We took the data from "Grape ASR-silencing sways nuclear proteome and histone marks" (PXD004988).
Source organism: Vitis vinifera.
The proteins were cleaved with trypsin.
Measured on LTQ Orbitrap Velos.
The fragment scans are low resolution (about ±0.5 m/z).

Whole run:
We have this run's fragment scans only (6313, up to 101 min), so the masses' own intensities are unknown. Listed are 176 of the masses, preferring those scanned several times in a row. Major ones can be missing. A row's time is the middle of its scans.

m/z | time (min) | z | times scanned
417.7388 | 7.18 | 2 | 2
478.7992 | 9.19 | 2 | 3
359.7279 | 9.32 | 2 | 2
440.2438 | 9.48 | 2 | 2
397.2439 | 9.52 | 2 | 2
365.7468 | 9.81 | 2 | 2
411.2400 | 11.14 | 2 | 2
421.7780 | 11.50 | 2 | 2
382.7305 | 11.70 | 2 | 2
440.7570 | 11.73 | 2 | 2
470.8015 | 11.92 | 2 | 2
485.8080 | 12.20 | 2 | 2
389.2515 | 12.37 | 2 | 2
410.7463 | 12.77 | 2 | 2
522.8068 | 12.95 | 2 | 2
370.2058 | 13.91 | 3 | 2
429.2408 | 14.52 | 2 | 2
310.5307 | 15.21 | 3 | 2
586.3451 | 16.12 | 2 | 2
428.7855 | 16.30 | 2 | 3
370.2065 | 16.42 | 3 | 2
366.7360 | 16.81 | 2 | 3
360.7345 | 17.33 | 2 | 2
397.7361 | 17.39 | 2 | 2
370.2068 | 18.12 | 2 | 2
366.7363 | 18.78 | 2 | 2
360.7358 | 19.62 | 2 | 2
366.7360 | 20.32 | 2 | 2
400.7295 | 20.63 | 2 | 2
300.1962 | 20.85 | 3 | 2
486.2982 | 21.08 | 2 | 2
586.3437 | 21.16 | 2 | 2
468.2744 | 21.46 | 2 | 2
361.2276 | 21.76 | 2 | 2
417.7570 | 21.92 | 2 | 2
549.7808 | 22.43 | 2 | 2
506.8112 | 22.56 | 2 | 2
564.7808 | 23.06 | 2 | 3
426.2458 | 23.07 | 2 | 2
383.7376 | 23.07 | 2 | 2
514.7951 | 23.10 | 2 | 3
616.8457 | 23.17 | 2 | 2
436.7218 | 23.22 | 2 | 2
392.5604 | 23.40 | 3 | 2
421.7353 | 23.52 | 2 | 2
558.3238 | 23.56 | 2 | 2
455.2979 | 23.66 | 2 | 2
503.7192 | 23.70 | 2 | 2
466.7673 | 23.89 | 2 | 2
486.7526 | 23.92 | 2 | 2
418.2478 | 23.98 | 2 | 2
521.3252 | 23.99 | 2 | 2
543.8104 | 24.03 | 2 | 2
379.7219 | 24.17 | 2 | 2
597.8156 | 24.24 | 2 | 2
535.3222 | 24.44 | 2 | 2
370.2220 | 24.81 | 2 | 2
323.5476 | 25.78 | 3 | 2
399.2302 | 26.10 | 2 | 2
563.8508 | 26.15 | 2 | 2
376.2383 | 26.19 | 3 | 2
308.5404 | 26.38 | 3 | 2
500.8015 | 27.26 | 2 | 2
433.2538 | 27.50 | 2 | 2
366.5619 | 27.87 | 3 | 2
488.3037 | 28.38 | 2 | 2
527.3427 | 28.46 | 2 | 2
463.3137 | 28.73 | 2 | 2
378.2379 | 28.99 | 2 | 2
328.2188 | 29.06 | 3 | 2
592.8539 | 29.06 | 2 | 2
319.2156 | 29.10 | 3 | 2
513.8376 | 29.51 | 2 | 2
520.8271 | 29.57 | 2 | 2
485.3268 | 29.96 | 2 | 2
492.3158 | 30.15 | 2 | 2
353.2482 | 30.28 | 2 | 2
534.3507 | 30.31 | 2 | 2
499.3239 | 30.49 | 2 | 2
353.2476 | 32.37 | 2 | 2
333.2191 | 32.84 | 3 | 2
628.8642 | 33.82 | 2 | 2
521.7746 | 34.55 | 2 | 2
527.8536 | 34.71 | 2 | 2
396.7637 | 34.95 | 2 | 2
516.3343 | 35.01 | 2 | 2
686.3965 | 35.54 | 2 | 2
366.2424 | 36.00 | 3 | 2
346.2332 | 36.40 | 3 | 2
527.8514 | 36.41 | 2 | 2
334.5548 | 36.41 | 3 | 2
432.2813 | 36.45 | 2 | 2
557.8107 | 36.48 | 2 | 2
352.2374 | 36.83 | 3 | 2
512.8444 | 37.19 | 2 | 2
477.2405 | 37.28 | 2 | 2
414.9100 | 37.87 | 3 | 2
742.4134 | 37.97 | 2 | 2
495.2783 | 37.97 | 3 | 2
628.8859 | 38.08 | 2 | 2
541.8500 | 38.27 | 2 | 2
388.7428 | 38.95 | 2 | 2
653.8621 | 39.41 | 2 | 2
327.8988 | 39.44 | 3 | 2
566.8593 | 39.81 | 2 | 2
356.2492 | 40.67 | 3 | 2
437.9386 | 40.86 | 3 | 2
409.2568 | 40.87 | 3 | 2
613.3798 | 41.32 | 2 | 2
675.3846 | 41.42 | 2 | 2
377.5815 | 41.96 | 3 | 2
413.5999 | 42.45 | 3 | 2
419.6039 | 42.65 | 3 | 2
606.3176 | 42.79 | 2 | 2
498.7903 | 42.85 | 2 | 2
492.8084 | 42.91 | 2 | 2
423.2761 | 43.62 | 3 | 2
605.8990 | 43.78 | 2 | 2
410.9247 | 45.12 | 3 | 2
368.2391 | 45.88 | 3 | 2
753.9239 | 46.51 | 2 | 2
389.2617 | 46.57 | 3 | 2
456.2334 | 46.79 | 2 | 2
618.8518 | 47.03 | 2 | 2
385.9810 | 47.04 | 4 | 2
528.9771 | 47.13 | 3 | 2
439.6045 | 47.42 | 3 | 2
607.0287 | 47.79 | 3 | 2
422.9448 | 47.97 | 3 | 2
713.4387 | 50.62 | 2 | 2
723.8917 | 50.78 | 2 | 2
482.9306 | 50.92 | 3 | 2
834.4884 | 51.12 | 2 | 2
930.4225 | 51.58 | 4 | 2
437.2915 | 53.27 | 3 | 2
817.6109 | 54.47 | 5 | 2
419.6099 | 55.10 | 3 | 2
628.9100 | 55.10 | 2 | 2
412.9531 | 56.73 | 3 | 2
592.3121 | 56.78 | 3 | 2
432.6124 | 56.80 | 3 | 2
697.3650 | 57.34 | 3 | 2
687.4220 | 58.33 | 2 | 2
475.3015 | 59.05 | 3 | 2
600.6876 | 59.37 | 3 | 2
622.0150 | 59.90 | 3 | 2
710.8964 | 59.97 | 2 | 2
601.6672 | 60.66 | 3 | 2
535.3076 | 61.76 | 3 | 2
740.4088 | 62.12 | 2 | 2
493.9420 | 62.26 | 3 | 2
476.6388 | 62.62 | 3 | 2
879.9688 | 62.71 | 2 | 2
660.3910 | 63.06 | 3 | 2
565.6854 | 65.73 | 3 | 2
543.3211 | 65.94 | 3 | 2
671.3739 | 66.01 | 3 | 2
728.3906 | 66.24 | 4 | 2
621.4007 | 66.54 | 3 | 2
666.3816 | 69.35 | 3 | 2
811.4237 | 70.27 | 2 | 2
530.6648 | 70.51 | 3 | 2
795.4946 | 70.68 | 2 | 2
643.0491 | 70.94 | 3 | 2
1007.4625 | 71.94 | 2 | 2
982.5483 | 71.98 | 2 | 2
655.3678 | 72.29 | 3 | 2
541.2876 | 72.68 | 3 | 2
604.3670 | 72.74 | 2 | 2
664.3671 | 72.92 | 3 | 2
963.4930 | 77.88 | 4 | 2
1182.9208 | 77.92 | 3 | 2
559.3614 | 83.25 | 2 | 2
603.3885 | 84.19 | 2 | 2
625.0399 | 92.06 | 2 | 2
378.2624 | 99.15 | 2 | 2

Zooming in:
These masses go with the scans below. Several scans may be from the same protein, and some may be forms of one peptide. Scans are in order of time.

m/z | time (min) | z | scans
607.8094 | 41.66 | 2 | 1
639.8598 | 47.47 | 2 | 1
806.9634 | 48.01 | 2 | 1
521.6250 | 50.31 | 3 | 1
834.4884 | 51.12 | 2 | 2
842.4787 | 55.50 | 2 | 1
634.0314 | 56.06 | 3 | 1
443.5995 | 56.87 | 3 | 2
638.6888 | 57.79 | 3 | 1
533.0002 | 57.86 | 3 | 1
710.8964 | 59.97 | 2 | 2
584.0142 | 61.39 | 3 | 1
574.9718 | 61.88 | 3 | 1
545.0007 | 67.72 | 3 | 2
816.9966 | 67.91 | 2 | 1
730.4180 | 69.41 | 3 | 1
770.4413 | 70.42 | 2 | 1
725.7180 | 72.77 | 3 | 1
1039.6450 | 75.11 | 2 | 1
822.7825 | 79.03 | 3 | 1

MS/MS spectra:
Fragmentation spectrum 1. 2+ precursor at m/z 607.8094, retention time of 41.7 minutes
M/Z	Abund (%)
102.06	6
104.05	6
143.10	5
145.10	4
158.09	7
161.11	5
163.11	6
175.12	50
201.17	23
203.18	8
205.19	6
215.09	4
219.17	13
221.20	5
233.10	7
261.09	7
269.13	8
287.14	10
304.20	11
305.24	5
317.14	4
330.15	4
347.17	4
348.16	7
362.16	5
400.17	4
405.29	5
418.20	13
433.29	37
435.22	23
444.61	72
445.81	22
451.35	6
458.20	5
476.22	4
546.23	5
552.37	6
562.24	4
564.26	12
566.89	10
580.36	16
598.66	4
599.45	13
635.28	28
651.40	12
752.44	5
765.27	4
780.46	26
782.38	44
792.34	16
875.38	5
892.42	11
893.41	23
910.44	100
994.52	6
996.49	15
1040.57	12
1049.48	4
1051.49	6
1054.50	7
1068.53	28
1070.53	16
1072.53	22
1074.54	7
Proposed peptide: [+304.2054]-QFAEMER (0.98)
From: DUF7725 domain-containing protein (VitviT2T_025497, A0ABY9DL09)
Peak assignments: y1 (175.12), y2 (304.20), y3 (435.22), y4 (564.26), y5 (635.28), y6 (782.38), b1 (433.29), b2 (580.36), b3 (651.40), b4 (780.46), b6 (1040.57), y1-NH3 (158.09), y2-NH3 (287.14), y3-NH3 (418.20), y4-H2O (546.23), y6-NH3 (765.27), b5-H2O (893.41), a1 (405.29), a2 (552.37), a4 (752.44), immonium M (104.05)

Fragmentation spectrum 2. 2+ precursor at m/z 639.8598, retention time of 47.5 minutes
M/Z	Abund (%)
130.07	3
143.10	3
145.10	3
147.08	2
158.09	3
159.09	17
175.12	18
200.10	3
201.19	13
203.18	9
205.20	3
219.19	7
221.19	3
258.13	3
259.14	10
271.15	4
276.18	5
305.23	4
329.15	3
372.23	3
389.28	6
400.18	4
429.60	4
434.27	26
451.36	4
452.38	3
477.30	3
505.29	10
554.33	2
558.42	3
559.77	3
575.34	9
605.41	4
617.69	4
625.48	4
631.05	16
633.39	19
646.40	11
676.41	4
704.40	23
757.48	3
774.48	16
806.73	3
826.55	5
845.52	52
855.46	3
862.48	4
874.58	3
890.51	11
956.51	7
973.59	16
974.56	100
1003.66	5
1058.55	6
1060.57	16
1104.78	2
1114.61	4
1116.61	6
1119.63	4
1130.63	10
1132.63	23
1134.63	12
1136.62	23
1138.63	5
Proposed peptide: [+304.2054]-EAQAWITR (0.99)
From: DUF7725 domain-containing protein (VitviT2T_025497, A0ABY9DL09)
Peak assignments: y1 (175.12), y2 (276.18), y3 (389.28), y4 (575.34), y5 (646.40), y6 (774.48), y7 (845.52), b1 (434.27), b2 (505.29), b3 (633.39), b4 (704.40), b5 (890.51), b6 (1003.66), y1-NH3 (158.09), y2-H2O (258.13), y2-NH3 (259.14), y3-NH3 (372.23), y4-NH3 (558.42), y6-NH3 (757.48), a2 (477.30), a3 (605.41), a4 (676.41), a5 (862.48), precursor-H2O²⁺ (631.05), immonium W (159.09)

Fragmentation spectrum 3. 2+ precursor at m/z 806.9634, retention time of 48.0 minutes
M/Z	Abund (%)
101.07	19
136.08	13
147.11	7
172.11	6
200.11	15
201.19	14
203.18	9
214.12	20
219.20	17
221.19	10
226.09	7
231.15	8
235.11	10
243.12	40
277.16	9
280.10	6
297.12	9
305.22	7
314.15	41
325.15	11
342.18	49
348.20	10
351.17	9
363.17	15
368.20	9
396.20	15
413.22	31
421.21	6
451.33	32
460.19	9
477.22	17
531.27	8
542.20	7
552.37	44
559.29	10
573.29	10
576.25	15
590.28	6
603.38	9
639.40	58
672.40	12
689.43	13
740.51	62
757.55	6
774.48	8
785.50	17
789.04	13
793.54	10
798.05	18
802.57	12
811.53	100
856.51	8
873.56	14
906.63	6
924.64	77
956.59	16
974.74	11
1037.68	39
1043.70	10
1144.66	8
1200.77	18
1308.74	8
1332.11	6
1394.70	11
Proposed peptide: VNQAYIIATSTK[+304.2054] (0.99)
From: Large ribosomal subunit protein uL6 N-terminal domain-containing protein (VitviT2T_020634, A0ABY9D6N5)
Peak assignments: y1 (451.33), y2 (552.37), y3 (639.40), y4 (740.51), y5 (811.53), y6 (924.64), y7 (1037.68), y8 (1200.77), y11²⁺ (757.55), b2 (214.12), b3 (342.18), b4 (413.22), b5 (576.25), b6 (689.43), b7 (802.57), b8 (873.56), y5-H2O (793.54), y6-H2O (906.63), b3-NH3 (325.15), b4-NH3 (396.20), b5-NH3 (559.29), b6-NH3 (672.40), b7-NH3 (785.50), b8-NH3 (856.51), b9-H2O (956.59), b11-H2O (1144.66), a3 (314.15), a7 (774.48), precursor-H2O²⁺ (798.05), immonium Y (136.08)

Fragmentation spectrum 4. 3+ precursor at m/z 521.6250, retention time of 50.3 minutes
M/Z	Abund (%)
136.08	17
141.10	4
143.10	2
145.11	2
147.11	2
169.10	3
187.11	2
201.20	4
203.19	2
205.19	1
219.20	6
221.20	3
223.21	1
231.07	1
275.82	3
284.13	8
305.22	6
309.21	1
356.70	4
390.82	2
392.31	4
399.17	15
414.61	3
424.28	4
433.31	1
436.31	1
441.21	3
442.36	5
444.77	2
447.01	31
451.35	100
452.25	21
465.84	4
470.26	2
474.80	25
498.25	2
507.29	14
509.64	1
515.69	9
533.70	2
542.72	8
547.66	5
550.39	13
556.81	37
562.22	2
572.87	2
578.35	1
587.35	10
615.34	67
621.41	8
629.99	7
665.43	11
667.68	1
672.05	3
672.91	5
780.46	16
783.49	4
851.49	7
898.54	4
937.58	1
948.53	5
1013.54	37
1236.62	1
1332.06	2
Proposed peptide: [+304.2054]-FYPADDVK[+304.2054] (0.99)
From: Large ribosomal subunit protein uL6 N-terminal domain-containing protein (VitviT2T_020634, A0ABY9D6N5)
Peak assignments: y1 (451.35), y2 (550.39), y2²⁺ (275.82), y3 (665.43), y4 (780.46), y5 (851.49), y6 (948.53), y6²⁺ (474.80), b2 (615.34), b4 (783.49), b4²⁺ (392.31), b5 (898.54), b6 (1013.54), b6²⁺ (507.29), y6-H2O²⁺ (465.84), b6-H2O²⁺ (498.25), a1 (424.28), a2 (587.35), precursor-H2O³⁺ (515.69), immonium Y (136.08)

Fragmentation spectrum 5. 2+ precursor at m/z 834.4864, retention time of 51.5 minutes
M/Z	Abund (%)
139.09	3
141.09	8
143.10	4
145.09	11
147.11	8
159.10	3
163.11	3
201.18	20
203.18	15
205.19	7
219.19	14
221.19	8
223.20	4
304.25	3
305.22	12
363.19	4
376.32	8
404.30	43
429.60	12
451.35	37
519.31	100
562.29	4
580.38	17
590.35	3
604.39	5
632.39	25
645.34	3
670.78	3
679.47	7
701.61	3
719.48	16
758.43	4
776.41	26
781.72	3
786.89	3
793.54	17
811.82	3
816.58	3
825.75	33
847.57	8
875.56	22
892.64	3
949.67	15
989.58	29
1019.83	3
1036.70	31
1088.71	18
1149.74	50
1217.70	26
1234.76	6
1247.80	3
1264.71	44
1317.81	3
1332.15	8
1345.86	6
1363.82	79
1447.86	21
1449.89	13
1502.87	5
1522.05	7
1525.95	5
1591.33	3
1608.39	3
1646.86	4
Proposed peptide: [+304.2054]-VDISGVNVEK[+304.2054] (0.99)
From: Large ribosomal subunit protein uL6 N-terminal domain-containing protein (VitviT2T_020634, A0ABY9D6N5)
Peak assignments: y1 (451.35), y2 (580.38), y3 (679.47), y4 (793.54), y5 (892.64), y6 (949.67), y7 (1036.70), y8 (1149.74), y9 (1264.71), b1 (404.30), b2 (519.31), b3 (632.39), b4 (719.48), b5 (776.41), b6 (875.56), b7 (989.58), b8 (1088.71), b9 (1217.70), y2-H2O (562.29), y9-NH3 (1247.80), b5-H2O (758.43), a1 (376.32), a3 (604.39), a6 (847.57), precursor-H2O²⁺ (825.75)

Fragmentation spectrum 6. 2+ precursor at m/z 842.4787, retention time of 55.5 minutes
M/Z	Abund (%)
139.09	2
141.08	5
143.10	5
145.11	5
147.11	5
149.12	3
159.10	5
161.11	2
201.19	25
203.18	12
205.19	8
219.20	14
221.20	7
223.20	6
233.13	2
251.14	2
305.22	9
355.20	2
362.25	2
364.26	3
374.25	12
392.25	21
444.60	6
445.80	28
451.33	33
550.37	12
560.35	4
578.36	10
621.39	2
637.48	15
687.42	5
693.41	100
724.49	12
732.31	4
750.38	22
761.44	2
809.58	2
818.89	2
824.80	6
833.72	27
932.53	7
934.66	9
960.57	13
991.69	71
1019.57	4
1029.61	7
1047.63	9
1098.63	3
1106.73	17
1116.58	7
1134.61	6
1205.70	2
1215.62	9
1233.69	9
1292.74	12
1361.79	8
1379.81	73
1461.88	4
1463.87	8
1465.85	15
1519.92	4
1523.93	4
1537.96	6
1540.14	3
Proposed peptide: [+304.2054]-SWDGPLSSVK[+304.2054] (0.99)
From: Ribosome-binding factor PSRP1, chloroplastic (PSRP1_0, A0A438CGP2)
Peak assignments: y1 (451.33), y3 (637.48), y4 (724.49), y6 (934.66), y7 (991.69), y8 (1106.73), y9 (1292.74), b1 (392.25), b2 (578.36), b3 (693.41), b4 (750.38), b6 (960.57), b7 (1047.63), b8 (1134.61), b9 (1233.69), b2-H2O (560.35), b4-H2O (732.31), b7-H2O (1029.61), b8-H2O (1116.58), b9-H2O (1215.62), a1 (364.26), a6 (932.53), a7 (1019.57), a9 (1205.70), a2 or y2 (550.37), precursor-H2O²⁺ (833.72), immonium W (159.10)

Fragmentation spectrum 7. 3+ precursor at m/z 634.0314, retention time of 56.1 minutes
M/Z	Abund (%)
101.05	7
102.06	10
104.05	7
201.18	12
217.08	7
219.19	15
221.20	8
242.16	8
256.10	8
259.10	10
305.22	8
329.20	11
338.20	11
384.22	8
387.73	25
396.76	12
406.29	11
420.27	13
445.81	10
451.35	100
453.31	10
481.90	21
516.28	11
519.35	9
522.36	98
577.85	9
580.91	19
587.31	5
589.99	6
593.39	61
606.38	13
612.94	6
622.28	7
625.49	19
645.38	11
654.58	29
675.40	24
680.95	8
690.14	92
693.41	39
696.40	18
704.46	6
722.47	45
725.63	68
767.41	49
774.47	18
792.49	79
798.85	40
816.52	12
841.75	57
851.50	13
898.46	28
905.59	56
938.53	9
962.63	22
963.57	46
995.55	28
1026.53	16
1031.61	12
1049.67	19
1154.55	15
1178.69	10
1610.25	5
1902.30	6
Proposed peptide: [+304.2054]-TLSSVLGSEEAAK[+304.2054] (0.99)
From: Inhibitor I9 domain-containing protein (CK203_036217, A0A438IWW5)
Peak assignments: y1 (451.35), y2 (522.36), y3 (593.39), y4 (722.47), y5 (851.50), y6 (938.53), y7 (995.55), b1 (406.29), b2 (519.35), b3 (606.38), b4 (693.41), b5 (792.49), b5²⁺ (396.76), b6 (905.59), b6²⁺ (453.31), b7 (962.63), b7²⁺ (481.90), b8 (1049.67), b9 (1178.69), b9²⁺ (589.99), b10²⁺ (654.58), b11²⁺ (690.14), b12²⁺ (725.63), y4-H2O (704.46), b4-H2O (675.40), b5-H2O (774.47), b8-H2O (1031.61), b8-H2O²⁺ (516.28), b9-H2O²⁺ (580.91), b10-H2O²⁺ (645.38), b11-H2O²⁺ (680.95)

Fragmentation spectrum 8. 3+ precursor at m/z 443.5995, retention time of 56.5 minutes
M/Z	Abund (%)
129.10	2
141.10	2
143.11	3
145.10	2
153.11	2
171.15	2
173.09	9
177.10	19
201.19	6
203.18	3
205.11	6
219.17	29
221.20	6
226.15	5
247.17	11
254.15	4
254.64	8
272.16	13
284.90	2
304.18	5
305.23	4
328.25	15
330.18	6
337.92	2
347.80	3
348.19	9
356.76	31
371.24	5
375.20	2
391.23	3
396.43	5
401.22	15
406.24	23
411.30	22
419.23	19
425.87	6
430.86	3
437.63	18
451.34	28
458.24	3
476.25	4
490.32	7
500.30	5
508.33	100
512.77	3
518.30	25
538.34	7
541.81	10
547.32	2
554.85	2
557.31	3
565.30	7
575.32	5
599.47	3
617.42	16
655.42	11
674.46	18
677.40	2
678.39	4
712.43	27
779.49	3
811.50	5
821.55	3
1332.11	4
Proposed peptide: FVTAVVGFGK[+304.2054] (0.99)
From: 40S ribosomal protein S30 (VitviT2T_013281, A0ABY9CIN8)
Peak assignments: y1 (451.34), y1²⁺ (226.15), y2 (508.33), y2²⁺ (254.64), y3 (655.42), y3²⁺ (328.25), y4 (712.43), y4²⁺ (356.76), y5 (811.50), y5²⁺ (406.24), y8²⁺ (541.81), b2 (247.17), b3 (348.19), b4 (419.23), b5 (518.30), b6 (617.42), b7 (674.46), b7²⁺ (337.92), b8 (821.55), b8²⁺ (411.30), b3-H2O (330.18), b4-H2O (401.22), b5-H2O (500.30), b9-H2O²⁺ (430.86), a2 (219.17), a4 (391.23), precursor-H2O³⁺ (437.63)

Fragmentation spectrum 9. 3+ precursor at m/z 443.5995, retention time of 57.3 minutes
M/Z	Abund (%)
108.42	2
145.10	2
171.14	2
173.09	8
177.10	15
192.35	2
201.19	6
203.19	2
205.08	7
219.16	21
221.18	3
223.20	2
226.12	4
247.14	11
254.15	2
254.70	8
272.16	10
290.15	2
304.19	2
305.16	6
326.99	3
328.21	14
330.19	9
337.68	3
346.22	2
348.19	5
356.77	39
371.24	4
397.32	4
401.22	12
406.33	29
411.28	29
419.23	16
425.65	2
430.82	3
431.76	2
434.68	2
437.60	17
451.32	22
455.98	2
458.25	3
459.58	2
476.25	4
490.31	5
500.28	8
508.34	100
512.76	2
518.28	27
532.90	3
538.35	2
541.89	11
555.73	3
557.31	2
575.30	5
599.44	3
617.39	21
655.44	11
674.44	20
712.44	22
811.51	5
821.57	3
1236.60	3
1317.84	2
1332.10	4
The same precursor as scan 8. Recurring here: scan 8's y2²⁺, y3, y3²⁺, y4, y4²⁺, y5, y5²⁺ and y8²⁺.
Proposed peptide: FVTAVVGFGK[+304.2054] (0.99)
From: 40S ribosomal protein S30 (VitviT2T_013281, A0ABY9CIN8)
Peak assignments: y1 (451.32), y1²⁺ (226.12), y2 (508.34), y2²⁺ (254.70), y3 (655.44), y3²⁺ (328.21), y4 (712.44), y4²⁺ (356.77), y5 (811.51), y5²⁺ (406.33), y8²⁺ (541.89), b2 (247.14), b3 (348.19), b4 (419.23), b5 (518.28), b6 (617.39), b7 (674.44), b7²⁺ (337.68), b8 (821.57), b8²⁺ (411.28), y8-H2O²⁺ (532.90), b3-H2O (330.19), b4-H2O (401.22), b5-H2O (500.28), b6-H2O (599.44), b9-H2O²⁺ (430.82), a2 (219.16), precursor-H2O³⁺ (437.60)

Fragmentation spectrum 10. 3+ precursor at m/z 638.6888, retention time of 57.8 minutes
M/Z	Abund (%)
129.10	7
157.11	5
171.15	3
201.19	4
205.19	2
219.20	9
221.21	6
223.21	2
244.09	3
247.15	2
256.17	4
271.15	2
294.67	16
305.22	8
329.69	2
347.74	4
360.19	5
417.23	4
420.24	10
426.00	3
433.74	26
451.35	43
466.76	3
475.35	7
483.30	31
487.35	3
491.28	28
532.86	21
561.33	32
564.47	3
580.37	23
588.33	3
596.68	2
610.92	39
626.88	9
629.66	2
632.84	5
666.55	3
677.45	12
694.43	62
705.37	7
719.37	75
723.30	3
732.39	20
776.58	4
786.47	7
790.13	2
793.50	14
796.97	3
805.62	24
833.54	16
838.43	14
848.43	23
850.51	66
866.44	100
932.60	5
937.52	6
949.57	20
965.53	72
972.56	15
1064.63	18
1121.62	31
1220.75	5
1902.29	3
Proposed peptide: [+304.2054]-DAPMFVVGVNEK[+304.2054] (0.99)
From: Glyceraldehyde-3-phosphate dehydrogenase (GAPC2_0, A0A438CS31)
Peak assignments: y1 (451.35), y2 (580.37), y3 (694.43), y3²⁺ (347.74), y4 (793.50), y5 (850.51), y5²⁺ (426.00), y6 (949.57), y6²⁺ (475.35), b1 (420.24), b2 (491.28), b3 (588.33), b3²⁺ (294.67), b4 (719.37), b4²⁺ (360.19), b5 (866.44), b5²⁺ (433.74), b6 (965.53), b6²⁺ (483.30), b7 (1064.63), b7²⁺ (532.86), b8 (1121.62), b8²⁺ (561.33), b9 (1220.75), b9²⁺ (610.92), b11²⁺ (732.39), y3-NH3 (677.45), y5-NH3 (833.54), y6-NH3 (932.60), b5-H2O (848.43), b11-H2O²⁺ (723.30), a5 (838.43), precursor-H2O³⁺ (632.84)

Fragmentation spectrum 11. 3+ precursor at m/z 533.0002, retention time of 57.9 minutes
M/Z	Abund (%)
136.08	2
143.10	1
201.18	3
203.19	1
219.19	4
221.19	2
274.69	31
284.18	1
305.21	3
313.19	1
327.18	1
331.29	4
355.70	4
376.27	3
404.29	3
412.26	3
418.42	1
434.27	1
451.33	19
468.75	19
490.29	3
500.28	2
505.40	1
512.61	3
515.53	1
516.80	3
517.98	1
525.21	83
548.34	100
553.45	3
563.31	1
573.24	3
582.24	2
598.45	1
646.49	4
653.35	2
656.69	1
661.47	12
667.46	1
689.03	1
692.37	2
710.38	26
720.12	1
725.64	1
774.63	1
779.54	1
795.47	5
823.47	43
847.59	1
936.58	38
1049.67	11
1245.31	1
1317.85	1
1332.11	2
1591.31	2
Proposed peptide: [+304.2054]-AGGYGLIIPK[+304.2054] (0.99)
From: Ribosome-binding factor PSRP1, chloroplastic (PSRP1_0, A0A438CGP2)
Peak assignments: y1 (451.33), y2 (548.34), y2²⁺ (274.69), y3 (661.47), y3²⁺ (331.29), b1 (376.27), b3 (490.29), b4 (653.35), b5 (710.38), b5²⁺ (355.70), b6 (823.47), b6²⁺ (412.26), b7 (936.58), b7²⁺ (468.75), b8 (1049.67), b8²⁺ (525.21), b5-H2O (692.37), a6 (795.47), immonium Y (136.08)

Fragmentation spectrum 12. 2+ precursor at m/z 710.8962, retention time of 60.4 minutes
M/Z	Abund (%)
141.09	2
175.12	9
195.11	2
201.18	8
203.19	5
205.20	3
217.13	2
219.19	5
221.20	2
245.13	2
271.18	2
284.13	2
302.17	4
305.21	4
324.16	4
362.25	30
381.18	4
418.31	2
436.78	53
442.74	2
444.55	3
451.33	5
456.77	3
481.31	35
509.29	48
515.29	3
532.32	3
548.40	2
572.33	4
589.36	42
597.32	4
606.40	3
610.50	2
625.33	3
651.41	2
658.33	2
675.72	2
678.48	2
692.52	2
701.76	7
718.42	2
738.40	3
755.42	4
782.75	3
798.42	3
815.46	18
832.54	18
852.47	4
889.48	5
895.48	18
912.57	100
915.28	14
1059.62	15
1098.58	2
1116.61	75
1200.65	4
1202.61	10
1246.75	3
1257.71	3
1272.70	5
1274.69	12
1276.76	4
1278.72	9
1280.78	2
Proposed peptide: [+304.2054]-GFPPEGPFLR (0.98)
From: 3-epi-6-deoxocathasterone 23-monooxygenase (VitviT2T_013235, A0ABY9CH06)
Peak assignments: y1 (175.12), y4 (532.32), y5 (589.36), y6 (718.42), y7 (815.46), y8 (912.57), y8²⁺ (456.77), y9 (1059.62), b1 (362.25), b2 (509.29), b3 (606.40), b5 (832.54), b6 (889.48), b9 (1246.75), y2-NH3 (271.18), y3-NH3 (418.31), y4-NH3 (515.29), y5-NH3 (572.33), y7-NH3 (798.42), y8-NH3 (895.48), a2 (481.31)

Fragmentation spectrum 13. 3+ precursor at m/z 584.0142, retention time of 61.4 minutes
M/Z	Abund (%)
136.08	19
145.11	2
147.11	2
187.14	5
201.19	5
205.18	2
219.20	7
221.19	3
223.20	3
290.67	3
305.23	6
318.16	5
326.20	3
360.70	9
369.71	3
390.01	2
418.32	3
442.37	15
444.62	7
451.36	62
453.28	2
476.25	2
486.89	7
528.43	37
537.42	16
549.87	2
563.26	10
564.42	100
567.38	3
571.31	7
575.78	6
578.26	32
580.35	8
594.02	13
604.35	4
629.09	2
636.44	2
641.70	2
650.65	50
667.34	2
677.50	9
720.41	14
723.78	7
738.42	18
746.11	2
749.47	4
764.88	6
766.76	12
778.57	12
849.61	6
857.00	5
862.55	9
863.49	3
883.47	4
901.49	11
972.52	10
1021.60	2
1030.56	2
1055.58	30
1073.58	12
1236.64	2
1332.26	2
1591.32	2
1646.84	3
Proposed peptide: [+304.2054]-FQASYATILK[+304.2054] (0.99)
From: Signal recognition particle 14 kDa protein (VitviT2T_007574, A0ABY9BZL9)
Peak assignments: y1 (451.36), y2 (564.42), y3 (677.50), y4 (778.57), y5 (849.61), b2 (580.35), b2²⁺ (290.67), b3²⁺ (326.20), b4 (738.42), b4²⁺ (369.71), b5 (901.49), b6 (972.52), b6²⁺ (486.89), b7 (1073.58), b7²⁺ (537.42), b8²⁺ (594.02), b9²⁺ (650.65), b2-NH3 (563.26), b4-H2O (720.41), b5-H2O (883.47), b5-H2O²⁺ (442.37), b7-H2O (1055.58), b7-H2O²⁺ (528.43), precursor-H2O³⁺ (578.26), immonium Y (136.08)

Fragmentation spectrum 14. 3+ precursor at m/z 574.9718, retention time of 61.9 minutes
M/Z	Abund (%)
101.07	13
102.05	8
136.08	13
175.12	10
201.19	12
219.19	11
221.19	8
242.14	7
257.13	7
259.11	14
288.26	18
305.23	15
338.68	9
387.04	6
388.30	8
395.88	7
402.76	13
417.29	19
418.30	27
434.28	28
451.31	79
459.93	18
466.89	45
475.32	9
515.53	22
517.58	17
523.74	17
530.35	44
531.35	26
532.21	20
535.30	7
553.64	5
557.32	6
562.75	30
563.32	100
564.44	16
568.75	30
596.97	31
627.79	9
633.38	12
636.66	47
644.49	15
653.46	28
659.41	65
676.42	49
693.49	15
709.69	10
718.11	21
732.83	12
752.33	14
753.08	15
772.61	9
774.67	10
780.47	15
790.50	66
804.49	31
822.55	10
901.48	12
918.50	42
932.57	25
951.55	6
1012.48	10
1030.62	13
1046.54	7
Proposed peptide: [+304.2054]-EELQQMEIELR picked at isotope +1 (0.99)
From: DUF7725 domain-containing protein (VitviT2T_025497, A0ABY9DL09)
Peak assignments: y1 (175.12), y2 (288.26), y3 (417.29), y4 (530.35), y5 (659.41), y6 (790.50), y6²⁺ (395.88), y7 (918.50), y7²⁺ (459.93), y8 (1046.54), b1 (434.28), b2 (563.32), b3 (676.42), b4 (804.49), b5 (932.57), b5²⁺ (466.89), b7²⁺ (596.97), b8²⁺ (653.46), b9²⁺ (718.11), b10²⁺ (774.67), y7-NH3 (901.48), b8-H2O²⁺ (644.49), a2 (535.30), precursor-H2O³⁺ (568.75), b2+i (564.44)

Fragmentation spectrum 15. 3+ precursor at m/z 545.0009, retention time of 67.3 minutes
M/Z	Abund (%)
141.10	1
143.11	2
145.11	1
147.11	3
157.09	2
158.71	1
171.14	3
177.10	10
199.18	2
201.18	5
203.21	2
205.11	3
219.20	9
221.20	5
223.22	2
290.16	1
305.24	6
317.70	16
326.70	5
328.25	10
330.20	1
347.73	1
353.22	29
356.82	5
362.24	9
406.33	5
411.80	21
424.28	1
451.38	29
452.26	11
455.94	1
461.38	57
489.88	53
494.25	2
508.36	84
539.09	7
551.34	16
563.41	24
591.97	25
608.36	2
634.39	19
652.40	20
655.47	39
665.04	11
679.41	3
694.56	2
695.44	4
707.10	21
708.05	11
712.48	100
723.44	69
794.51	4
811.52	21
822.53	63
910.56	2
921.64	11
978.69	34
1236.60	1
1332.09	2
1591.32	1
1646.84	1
Relative to scan 8, this peptide measures about 304.20 Da heavier. The peaks in common include that scan's y1, y2, y3, y3²⁺, y4, y4²⁺, y5 and y5²⁺. Moved by the same mass: scan 8's b2 to 551.34, b3 to 652.40, b4 to 723.44, b5 to 822.53, b6 to 921.64.
Proposed peptide: [+304.2054]-FVTAVVGFGK[+304.2054] (0.99)
From: 40S ribosomal protein S30 (VitviT2T_013281, A0ABY9CIN8)
Peak assignments: y1 (451.38), y2 (508.36), y3 (655.47), y3²⁺ (328.25), y4 (712.48), y4²⁺ (356.82), y5 (811.52), y5²⁺ (406.33), y6 (910.56), b2 (551.34), b3 (652.40), b3²⁺ (326.70), b4 (723.44), b4²⁺ (362.24), b5 (822.53), b5²⁺ (411.80), b6 (921.64), b6²⁺ (461.38), b7 (978.69), b7²⁺ (489.88), b8²⁺ (563.41), b3-H2O (634.39), precursor-H2O³⁺ (539.09)

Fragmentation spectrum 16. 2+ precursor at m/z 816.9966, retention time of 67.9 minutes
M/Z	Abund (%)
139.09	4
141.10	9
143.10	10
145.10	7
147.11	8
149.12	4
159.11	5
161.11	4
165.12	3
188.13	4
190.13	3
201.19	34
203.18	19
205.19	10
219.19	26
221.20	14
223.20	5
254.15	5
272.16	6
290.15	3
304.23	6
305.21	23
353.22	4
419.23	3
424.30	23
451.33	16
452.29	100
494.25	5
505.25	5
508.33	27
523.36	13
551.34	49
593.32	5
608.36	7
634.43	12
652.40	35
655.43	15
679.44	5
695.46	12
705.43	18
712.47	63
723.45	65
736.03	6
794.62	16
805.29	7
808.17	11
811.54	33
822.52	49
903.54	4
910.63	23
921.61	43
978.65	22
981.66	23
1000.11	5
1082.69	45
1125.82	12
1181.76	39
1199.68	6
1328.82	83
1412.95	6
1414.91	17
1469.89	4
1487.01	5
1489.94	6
Same neutral mass as scan 15, at another charge. The peaks in common include that scan's b6, b7, y1, y2, y3, y4, y5 and y6.
Proposed peptide: [+304.2054]-FVTAVVGFGK[+304.2054] (0.99)
From: 40S ribosomal protein S30 (VitviT2T_013281, A0ABY9CIN8)
Peak assignments: y1 (451.33), y2 (508.33), y3 (655.43), y4 (712.47), y5 (811.54), y6 (910.63), y7 (981.66), y8 (1082.69), y9 (1181.76), b1 (452.29), b2 (551.34), b3 (652.40), b4 (723.45), b5 (822.52), b6 (921.61), b7 (978.65), b8 (1125.82), b3-H2O (634.43), b4-H2O (705.43), b6-H2O (903.54), a1 (424.30), a2 (523.36), a4 or y4-NH3 (695.46), a5 or y5-NH3 (794.62), precursor-H2O²⁺ (808.17)

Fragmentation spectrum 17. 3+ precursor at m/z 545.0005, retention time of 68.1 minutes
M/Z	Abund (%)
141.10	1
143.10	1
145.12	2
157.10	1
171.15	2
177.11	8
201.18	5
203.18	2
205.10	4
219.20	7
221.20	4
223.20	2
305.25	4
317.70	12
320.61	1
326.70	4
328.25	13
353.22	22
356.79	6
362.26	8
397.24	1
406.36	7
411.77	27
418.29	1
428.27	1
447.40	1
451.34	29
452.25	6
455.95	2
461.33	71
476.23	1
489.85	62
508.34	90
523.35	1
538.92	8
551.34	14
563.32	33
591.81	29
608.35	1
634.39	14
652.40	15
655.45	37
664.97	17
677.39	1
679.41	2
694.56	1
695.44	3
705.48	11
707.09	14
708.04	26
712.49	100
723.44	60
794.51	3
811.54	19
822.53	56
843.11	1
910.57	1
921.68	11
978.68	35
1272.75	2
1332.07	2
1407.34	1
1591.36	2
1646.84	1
Same neutral mass as scan 16, at another charge and at about the same time. Recurring here: that scan's b6, b7, y1, y2, y3, y4, y5 and y6.
Proposed peptide: [+304.2054]-FVTAVVGFGK[+304.2054] (0.99)
From: 40S ribosomal protein S30 (VitviT2T_013281, A0ABY9CIN8)
Peak assignments: y1 (451.34), y2 (508.34), y3 (655.45), y3²⁺ (328.25), y4 (712.49), y4²⁺ (356.79), y5 (811.54), y5²⁺ (406.36), y6 (910.57), b2 (551.34), b3 (652.40), b3²⁺ (326.70), b4 (723.44), b4²⁺ (362.26), b5 (822.53), b5²⁺ (411.77), b6 (921.68), b6²⁺ (461.33), b7 (978.68), b7²⁺ (489.85), b8²⁺ (563.32), b3-H2O (634.39), b4-H2O (705.48), b9²⁺ or y9²⁺ (591.81)

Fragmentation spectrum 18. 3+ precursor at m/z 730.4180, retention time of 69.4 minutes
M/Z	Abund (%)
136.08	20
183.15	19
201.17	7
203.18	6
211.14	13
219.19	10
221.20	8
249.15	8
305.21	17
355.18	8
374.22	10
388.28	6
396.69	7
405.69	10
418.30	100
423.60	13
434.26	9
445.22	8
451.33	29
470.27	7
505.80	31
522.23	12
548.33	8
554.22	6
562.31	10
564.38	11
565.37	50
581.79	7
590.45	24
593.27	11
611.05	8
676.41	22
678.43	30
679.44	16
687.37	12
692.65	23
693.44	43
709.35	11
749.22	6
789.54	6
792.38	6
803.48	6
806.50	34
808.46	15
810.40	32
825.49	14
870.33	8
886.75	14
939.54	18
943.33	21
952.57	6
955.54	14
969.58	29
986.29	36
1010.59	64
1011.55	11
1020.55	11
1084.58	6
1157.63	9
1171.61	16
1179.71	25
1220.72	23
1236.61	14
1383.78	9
Proposed peptide: [+304.2054]-IPYFNAPIYLQNK[+304.2054] (0.99)
From: H/ACA ribonucleoprotein complex subunit (VvCHDp000538_1, A0A438JL98)
Peak assignments: y1 (451.33), y2 (565.37), y3 (693.44), y4 (806.50), y5 (969.58), y7 (1179.71), y7²⁺ (590.45), y12²⁺ (886.75), b1 (418.30), b3 (678.43), b4 (825.49), b5 (939.54), b5²⁺ (470.27), b6 (1010.59), b6²⁺ (505.80), b7²⁺ (554.22), b8 (1220.72), b8²⁺ (611.05), b9 (1383.78), b9²⁺ (692.65), b10²⁺ (749.22), b12²⁺ (870.33), y1-NH3 (434.26), y2-NH3 (548.33), y3-NH3 (676.41), y4-NH3 (789.54), y5-NH3 (952.57), immonium Y (136.08), b3+i (679.44), b6+i (1011.55)

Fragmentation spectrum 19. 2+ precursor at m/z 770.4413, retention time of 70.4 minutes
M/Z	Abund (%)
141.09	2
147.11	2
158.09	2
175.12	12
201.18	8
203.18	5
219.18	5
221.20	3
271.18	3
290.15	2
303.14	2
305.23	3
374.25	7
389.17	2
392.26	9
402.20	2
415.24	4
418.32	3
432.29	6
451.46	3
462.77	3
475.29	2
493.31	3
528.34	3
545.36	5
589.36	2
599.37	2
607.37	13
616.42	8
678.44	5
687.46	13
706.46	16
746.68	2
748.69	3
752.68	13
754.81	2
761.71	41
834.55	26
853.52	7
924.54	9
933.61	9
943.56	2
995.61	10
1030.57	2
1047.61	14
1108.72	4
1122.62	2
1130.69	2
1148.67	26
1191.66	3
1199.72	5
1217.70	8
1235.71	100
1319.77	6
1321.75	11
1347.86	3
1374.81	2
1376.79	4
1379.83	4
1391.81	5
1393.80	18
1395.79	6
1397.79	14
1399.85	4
Proposed peptide: [+304.2054]-STNVFAALGSLR (0.99)
From: Uncharacterized protein (VitviT2T_016578, A0ABY9CTI1)
Peak assignments: y1 (175.12), y4 (432.29), y5 (545.36), y6 (616.42), y7 (687.46), y8 (834.55), y9 (933.61), y10 (1047.61), y11 (1148.67), b1 (392.26), b2 (493.31), b3 (607.37), b4 (706.46), b5 (853.52), b6 (924.54), b7 (995.61), b8 (1108.72), y1-NH3 (158.09), y2-NH3 (271.18), y4-NH3 (415.24), y5-NH3 (528.34), y6-NH3 (599.37), y10-NH3 (1030.57), y11-H2O (1130.69), b2-H2O (475.29), b3-H2O (589.36), b10-NH3 (1235.71), b11-H2O (1347.86), a4 (678.44), precursor-H2O²⁺ (761.71)

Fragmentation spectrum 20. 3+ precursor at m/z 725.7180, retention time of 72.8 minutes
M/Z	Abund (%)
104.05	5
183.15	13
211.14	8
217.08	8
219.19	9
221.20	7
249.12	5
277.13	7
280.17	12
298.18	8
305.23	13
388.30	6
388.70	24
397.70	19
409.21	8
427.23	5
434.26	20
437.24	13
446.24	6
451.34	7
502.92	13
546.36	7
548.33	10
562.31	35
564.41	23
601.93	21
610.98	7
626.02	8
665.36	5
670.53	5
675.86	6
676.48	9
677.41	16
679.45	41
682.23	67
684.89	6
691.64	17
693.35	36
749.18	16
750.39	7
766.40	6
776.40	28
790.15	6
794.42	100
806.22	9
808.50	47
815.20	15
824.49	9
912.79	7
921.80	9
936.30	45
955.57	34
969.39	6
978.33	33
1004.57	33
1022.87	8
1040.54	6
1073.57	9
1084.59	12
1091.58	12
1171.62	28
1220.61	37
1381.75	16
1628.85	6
Proposed peptide: [+304.2054]-EQMTPLSEFEDK[+304.2054]L (0.99)
From: Tr-type G domain-containing protein (VIT_19s0027g00760, F6H4T7)
Peak assignments: y2 (564.41), y3 (679.45), y4 (808.50), y5 (955.57), y6 (1084.59), y7 (1171.62), y9 (1381.75), y9²⁺ (691.64), b1 (434.26), b2 (562.31), b3 (693.35), b4 (794.42), b4²⁺ (397.70), b5²⁺ (446.24), b6 (1004.57), b6²⁺ (502.92), b7 (1091.58), b8 (1220.61), b8²⁺ (610.98), b10²⁺ (749.18), b11²⁺ (806.22), b12²⁺ (1022.87), b4-H2O (776.40), b7-H2O (1073.57), b8-H2O²⁺ (601.93), a3 (665.36), a4 (766.40), immonium M (104.05)

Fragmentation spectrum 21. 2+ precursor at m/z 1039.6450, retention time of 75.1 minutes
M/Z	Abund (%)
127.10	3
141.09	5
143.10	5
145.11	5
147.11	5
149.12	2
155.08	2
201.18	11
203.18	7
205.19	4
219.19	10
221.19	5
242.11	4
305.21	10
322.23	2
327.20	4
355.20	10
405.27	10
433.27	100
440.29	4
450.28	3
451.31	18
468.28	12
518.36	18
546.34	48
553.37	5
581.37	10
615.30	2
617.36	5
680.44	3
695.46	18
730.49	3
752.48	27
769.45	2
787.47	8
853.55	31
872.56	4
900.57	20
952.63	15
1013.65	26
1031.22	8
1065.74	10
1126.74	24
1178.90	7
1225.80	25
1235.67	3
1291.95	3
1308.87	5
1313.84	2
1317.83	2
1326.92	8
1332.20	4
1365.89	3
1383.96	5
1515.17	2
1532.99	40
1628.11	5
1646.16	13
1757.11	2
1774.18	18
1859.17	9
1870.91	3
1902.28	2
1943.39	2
Proposed peptide: [+304.2054]-QLPSGLLLVTGPFK[+304.2054] (0.99)
From: Large ribosomal subunit protein uL6 N-terminal domain-containing protein (VitviT2T_020634, A0ABY9D6N5)
Peak assignments: y1 (451.31), y3 (695.46), y4 (752.48), y5 (853.55), y6 (952.63), y7 (1065.74), y8 (1178.90), y9 (1291.95), y12 (1532.99), y13 (1646.16), b1 (433.27), b2 (546.34), b4 (730.49), b5 (787.47), b6 (900.57), b7 (1013.65), b8 (1126.74), b9 (1225.80), b10 (1326.92), b11 (1383.96), y2-NH3 (581.37), b5-H2O (769.45), b10-H2O (1308.87), b11-H2O (1365.89), a1 (405.27), a2 (518.36), a3 (615.30), a6 (872.56)

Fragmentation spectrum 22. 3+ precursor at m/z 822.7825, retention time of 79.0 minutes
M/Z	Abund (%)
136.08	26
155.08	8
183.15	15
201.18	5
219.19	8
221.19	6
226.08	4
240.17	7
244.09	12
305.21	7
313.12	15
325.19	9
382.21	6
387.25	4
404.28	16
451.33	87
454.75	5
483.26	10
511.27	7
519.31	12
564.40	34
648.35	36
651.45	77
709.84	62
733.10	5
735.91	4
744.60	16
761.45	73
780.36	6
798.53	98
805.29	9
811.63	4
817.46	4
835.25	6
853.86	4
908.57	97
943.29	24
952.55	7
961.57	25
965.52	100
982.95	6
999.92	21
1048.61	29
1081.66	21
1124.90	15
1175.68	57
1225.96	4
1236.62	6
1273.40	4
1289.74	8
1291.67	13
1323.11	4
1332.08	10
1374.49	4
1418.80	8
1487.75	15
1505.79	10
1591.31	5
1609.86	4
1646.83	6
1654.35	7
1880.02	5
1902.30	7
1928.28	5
Proposed peptide: [+304.2054]-VDEIFGPINESYFSIK[+304.2054] (0.99)
From: H/ACA ribonucleoprotein complex subunit (VvCHDp000538_1, A0A438JL98)
Peak assignments: y1 (451.33), y1²⁺ (226.08), y2 (564.40), y3 (651.45), y4 (798.53), y5 (961.57), y6 (1048.61), y8 (1291.67), b1 (404.28), b2 (519.31), b3 (648.35), b4 (761.45), b5²⁺ (454.75), b6 (965.52), b6²⁺ (483.26), b8 (1175.68), b9 (1289.74), b10 (1418.80), b10²⁺ (709.84), b11 (1505.79), b11-H2O (1487.75), b11-H2O²⁺ (744.60), b13²⁺ or b5 (908.57), b15-H2O²⁺ or b15-NH3²⁺ (999.92), immonium Y (136.08)

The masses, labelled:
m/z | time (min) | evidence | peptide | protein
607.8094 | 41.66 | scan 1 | [+304.2054]-QFAEMER | DUF7725 domain-containing protein (A0ABY9DL09)
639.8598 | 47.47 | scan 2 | [+304.2054]-EAQAWITR | DUF7725 domain-containing protein (A0ABY9DL09)
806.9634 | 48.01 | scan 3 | VNQAYIIATSTK[+304.2054] | Large ribosomal subunit protein uL6 N-terminal domain-containing protein (A0ABY9D6N5)
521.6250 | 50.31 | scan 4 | [+304.2054]-FYPADDVK[+304.2054] | Large ribosomal subunit protein uL6 N-terminal domain-containing protein (A0ABY9D6N5)
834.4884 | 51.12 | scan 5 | [+304.2054]-VDISGVNVEK[+304.2054] | Large ribosomal subunit protein uL6 N-terminal domain-containing protein (A0ABY9D6N5)
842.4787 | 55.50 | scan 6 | [+304.2054]-SWDGPLSSVK[+304.2054] | Ribosome-binding factor PSRP1, chloroplastic (A0A438CGP2)
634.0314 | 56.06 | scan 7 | [+304.2054]-TLSSVLGSEEAAK[+304.2054] | Inhibitor I9 domain-containing protein (A0A438IWW5)
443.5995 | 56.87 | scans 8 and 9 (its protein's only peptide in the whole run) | FVTAVVGFGK[+304.2054] | 40S ribosomal protein S30 (A0ABY9CIN8) (rests on one peptide)
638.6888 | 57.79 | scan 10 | [+304.2054]-DAPMFVVGVNEK[+304.2054] | Glyceraldehyde-3-phosphate dehydrogenase (A0A438CS31)
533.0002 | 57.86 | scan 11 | [+304.2054]-AGGYGLIIPK[+304.2054] | Ribosome-binding factor PSRP1, chloroplastic (A0A438CGP2)
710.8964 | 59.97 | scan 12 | [+304.2054]-GFPPEGPFLR | 3-epi-6-deoxocathasterone 23-monooxygenase (A0ABY9CH06)
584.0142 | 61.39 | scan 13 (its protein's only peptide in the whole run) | [+304.2054]-FQASYATILK[+304.2054] | Signal recognition particle 14 kDa protein (A0ABY9BZL9) (rests on one peptide)
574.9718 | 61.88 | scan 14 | [+304.2054]-EELQQMEIELR picked at isotope +1 | DUF7725 domain-containing protein (A0ABY9DL09)
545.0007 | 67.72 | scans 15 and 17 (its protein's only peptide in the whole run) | [+304.2054]-FVTAVVGFGK[+304.2054] | 40S ribosomal protein S30 (A0ABY9CIN8) (rests on one peptide)
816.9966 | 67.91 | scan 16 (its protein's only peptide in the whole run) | [+304.2054]-FVTAVVGFGK[+304.2054] | 40S ribosomal protein S30 (A0ABY9CIN8) (rests on one peptide)
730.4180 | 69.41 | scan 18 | [+304.2054]-IPYFNAPIYLQNK[+304.2054] | H/ACA ribonucleoprotein complex subunit (A0A438JL98)
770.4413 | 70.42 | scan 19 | [+304.2054]-STNVFAALGSLR | Uncharacterized protein (A0ABY9CTI1)
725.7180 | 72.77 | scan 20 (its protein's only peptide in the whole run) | [+304.2054]-EQMTPLSEFEDK[+304.2054]L | Tr-type G domain-containing protein (F6H4T7) (rests on one peptide)
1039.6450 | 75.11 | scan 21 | [+304.2054]-QLPSGLLLVTGPFK[+304.2054] | Large ribosomal subunit protein uL6 N-terminal domain-containing protein (A0ABY9D6N5)
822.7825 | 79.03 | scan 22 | [+304.2054]-VDEIFGPINESYFSIK[+304.2054] | H/ACA ribonucleoprotein complex subunit (A0A438JL98)

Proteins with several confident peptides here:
- Scans 1, 2 and 14: 3 peptides of DUF7725 domain-containing protein (VitviT2T_025497, A0ABY9DL09). These scans cover residues 95-105, 242-249 and 285-291 of its 877 residues.
- Scans 3, 4, 5 and 21: 4 peptides of Large ribosomal subunit protein uL6 N-terminal domain-containing protein (VitviT2T_020634, A0ABY9D6N5). These scans cover residues 64-71, 112-125 and 134-155 of its 233 residues.
- Scans 6 and 11: 2 peptides of Ribosome-binding factor PSRP1, chloroplastic (PSRP1_0, A0A438CGP2). These scans cover residues 70-79 and 266-275 of its 298 residues.
- Scans 18 and 22: 2 peptides of H/ACA ribonucleoprotein complex subunit (VvCHDp000538_1, A0A438JL98). These scans cover residues 66-78 and 84-99 of its 202 residues.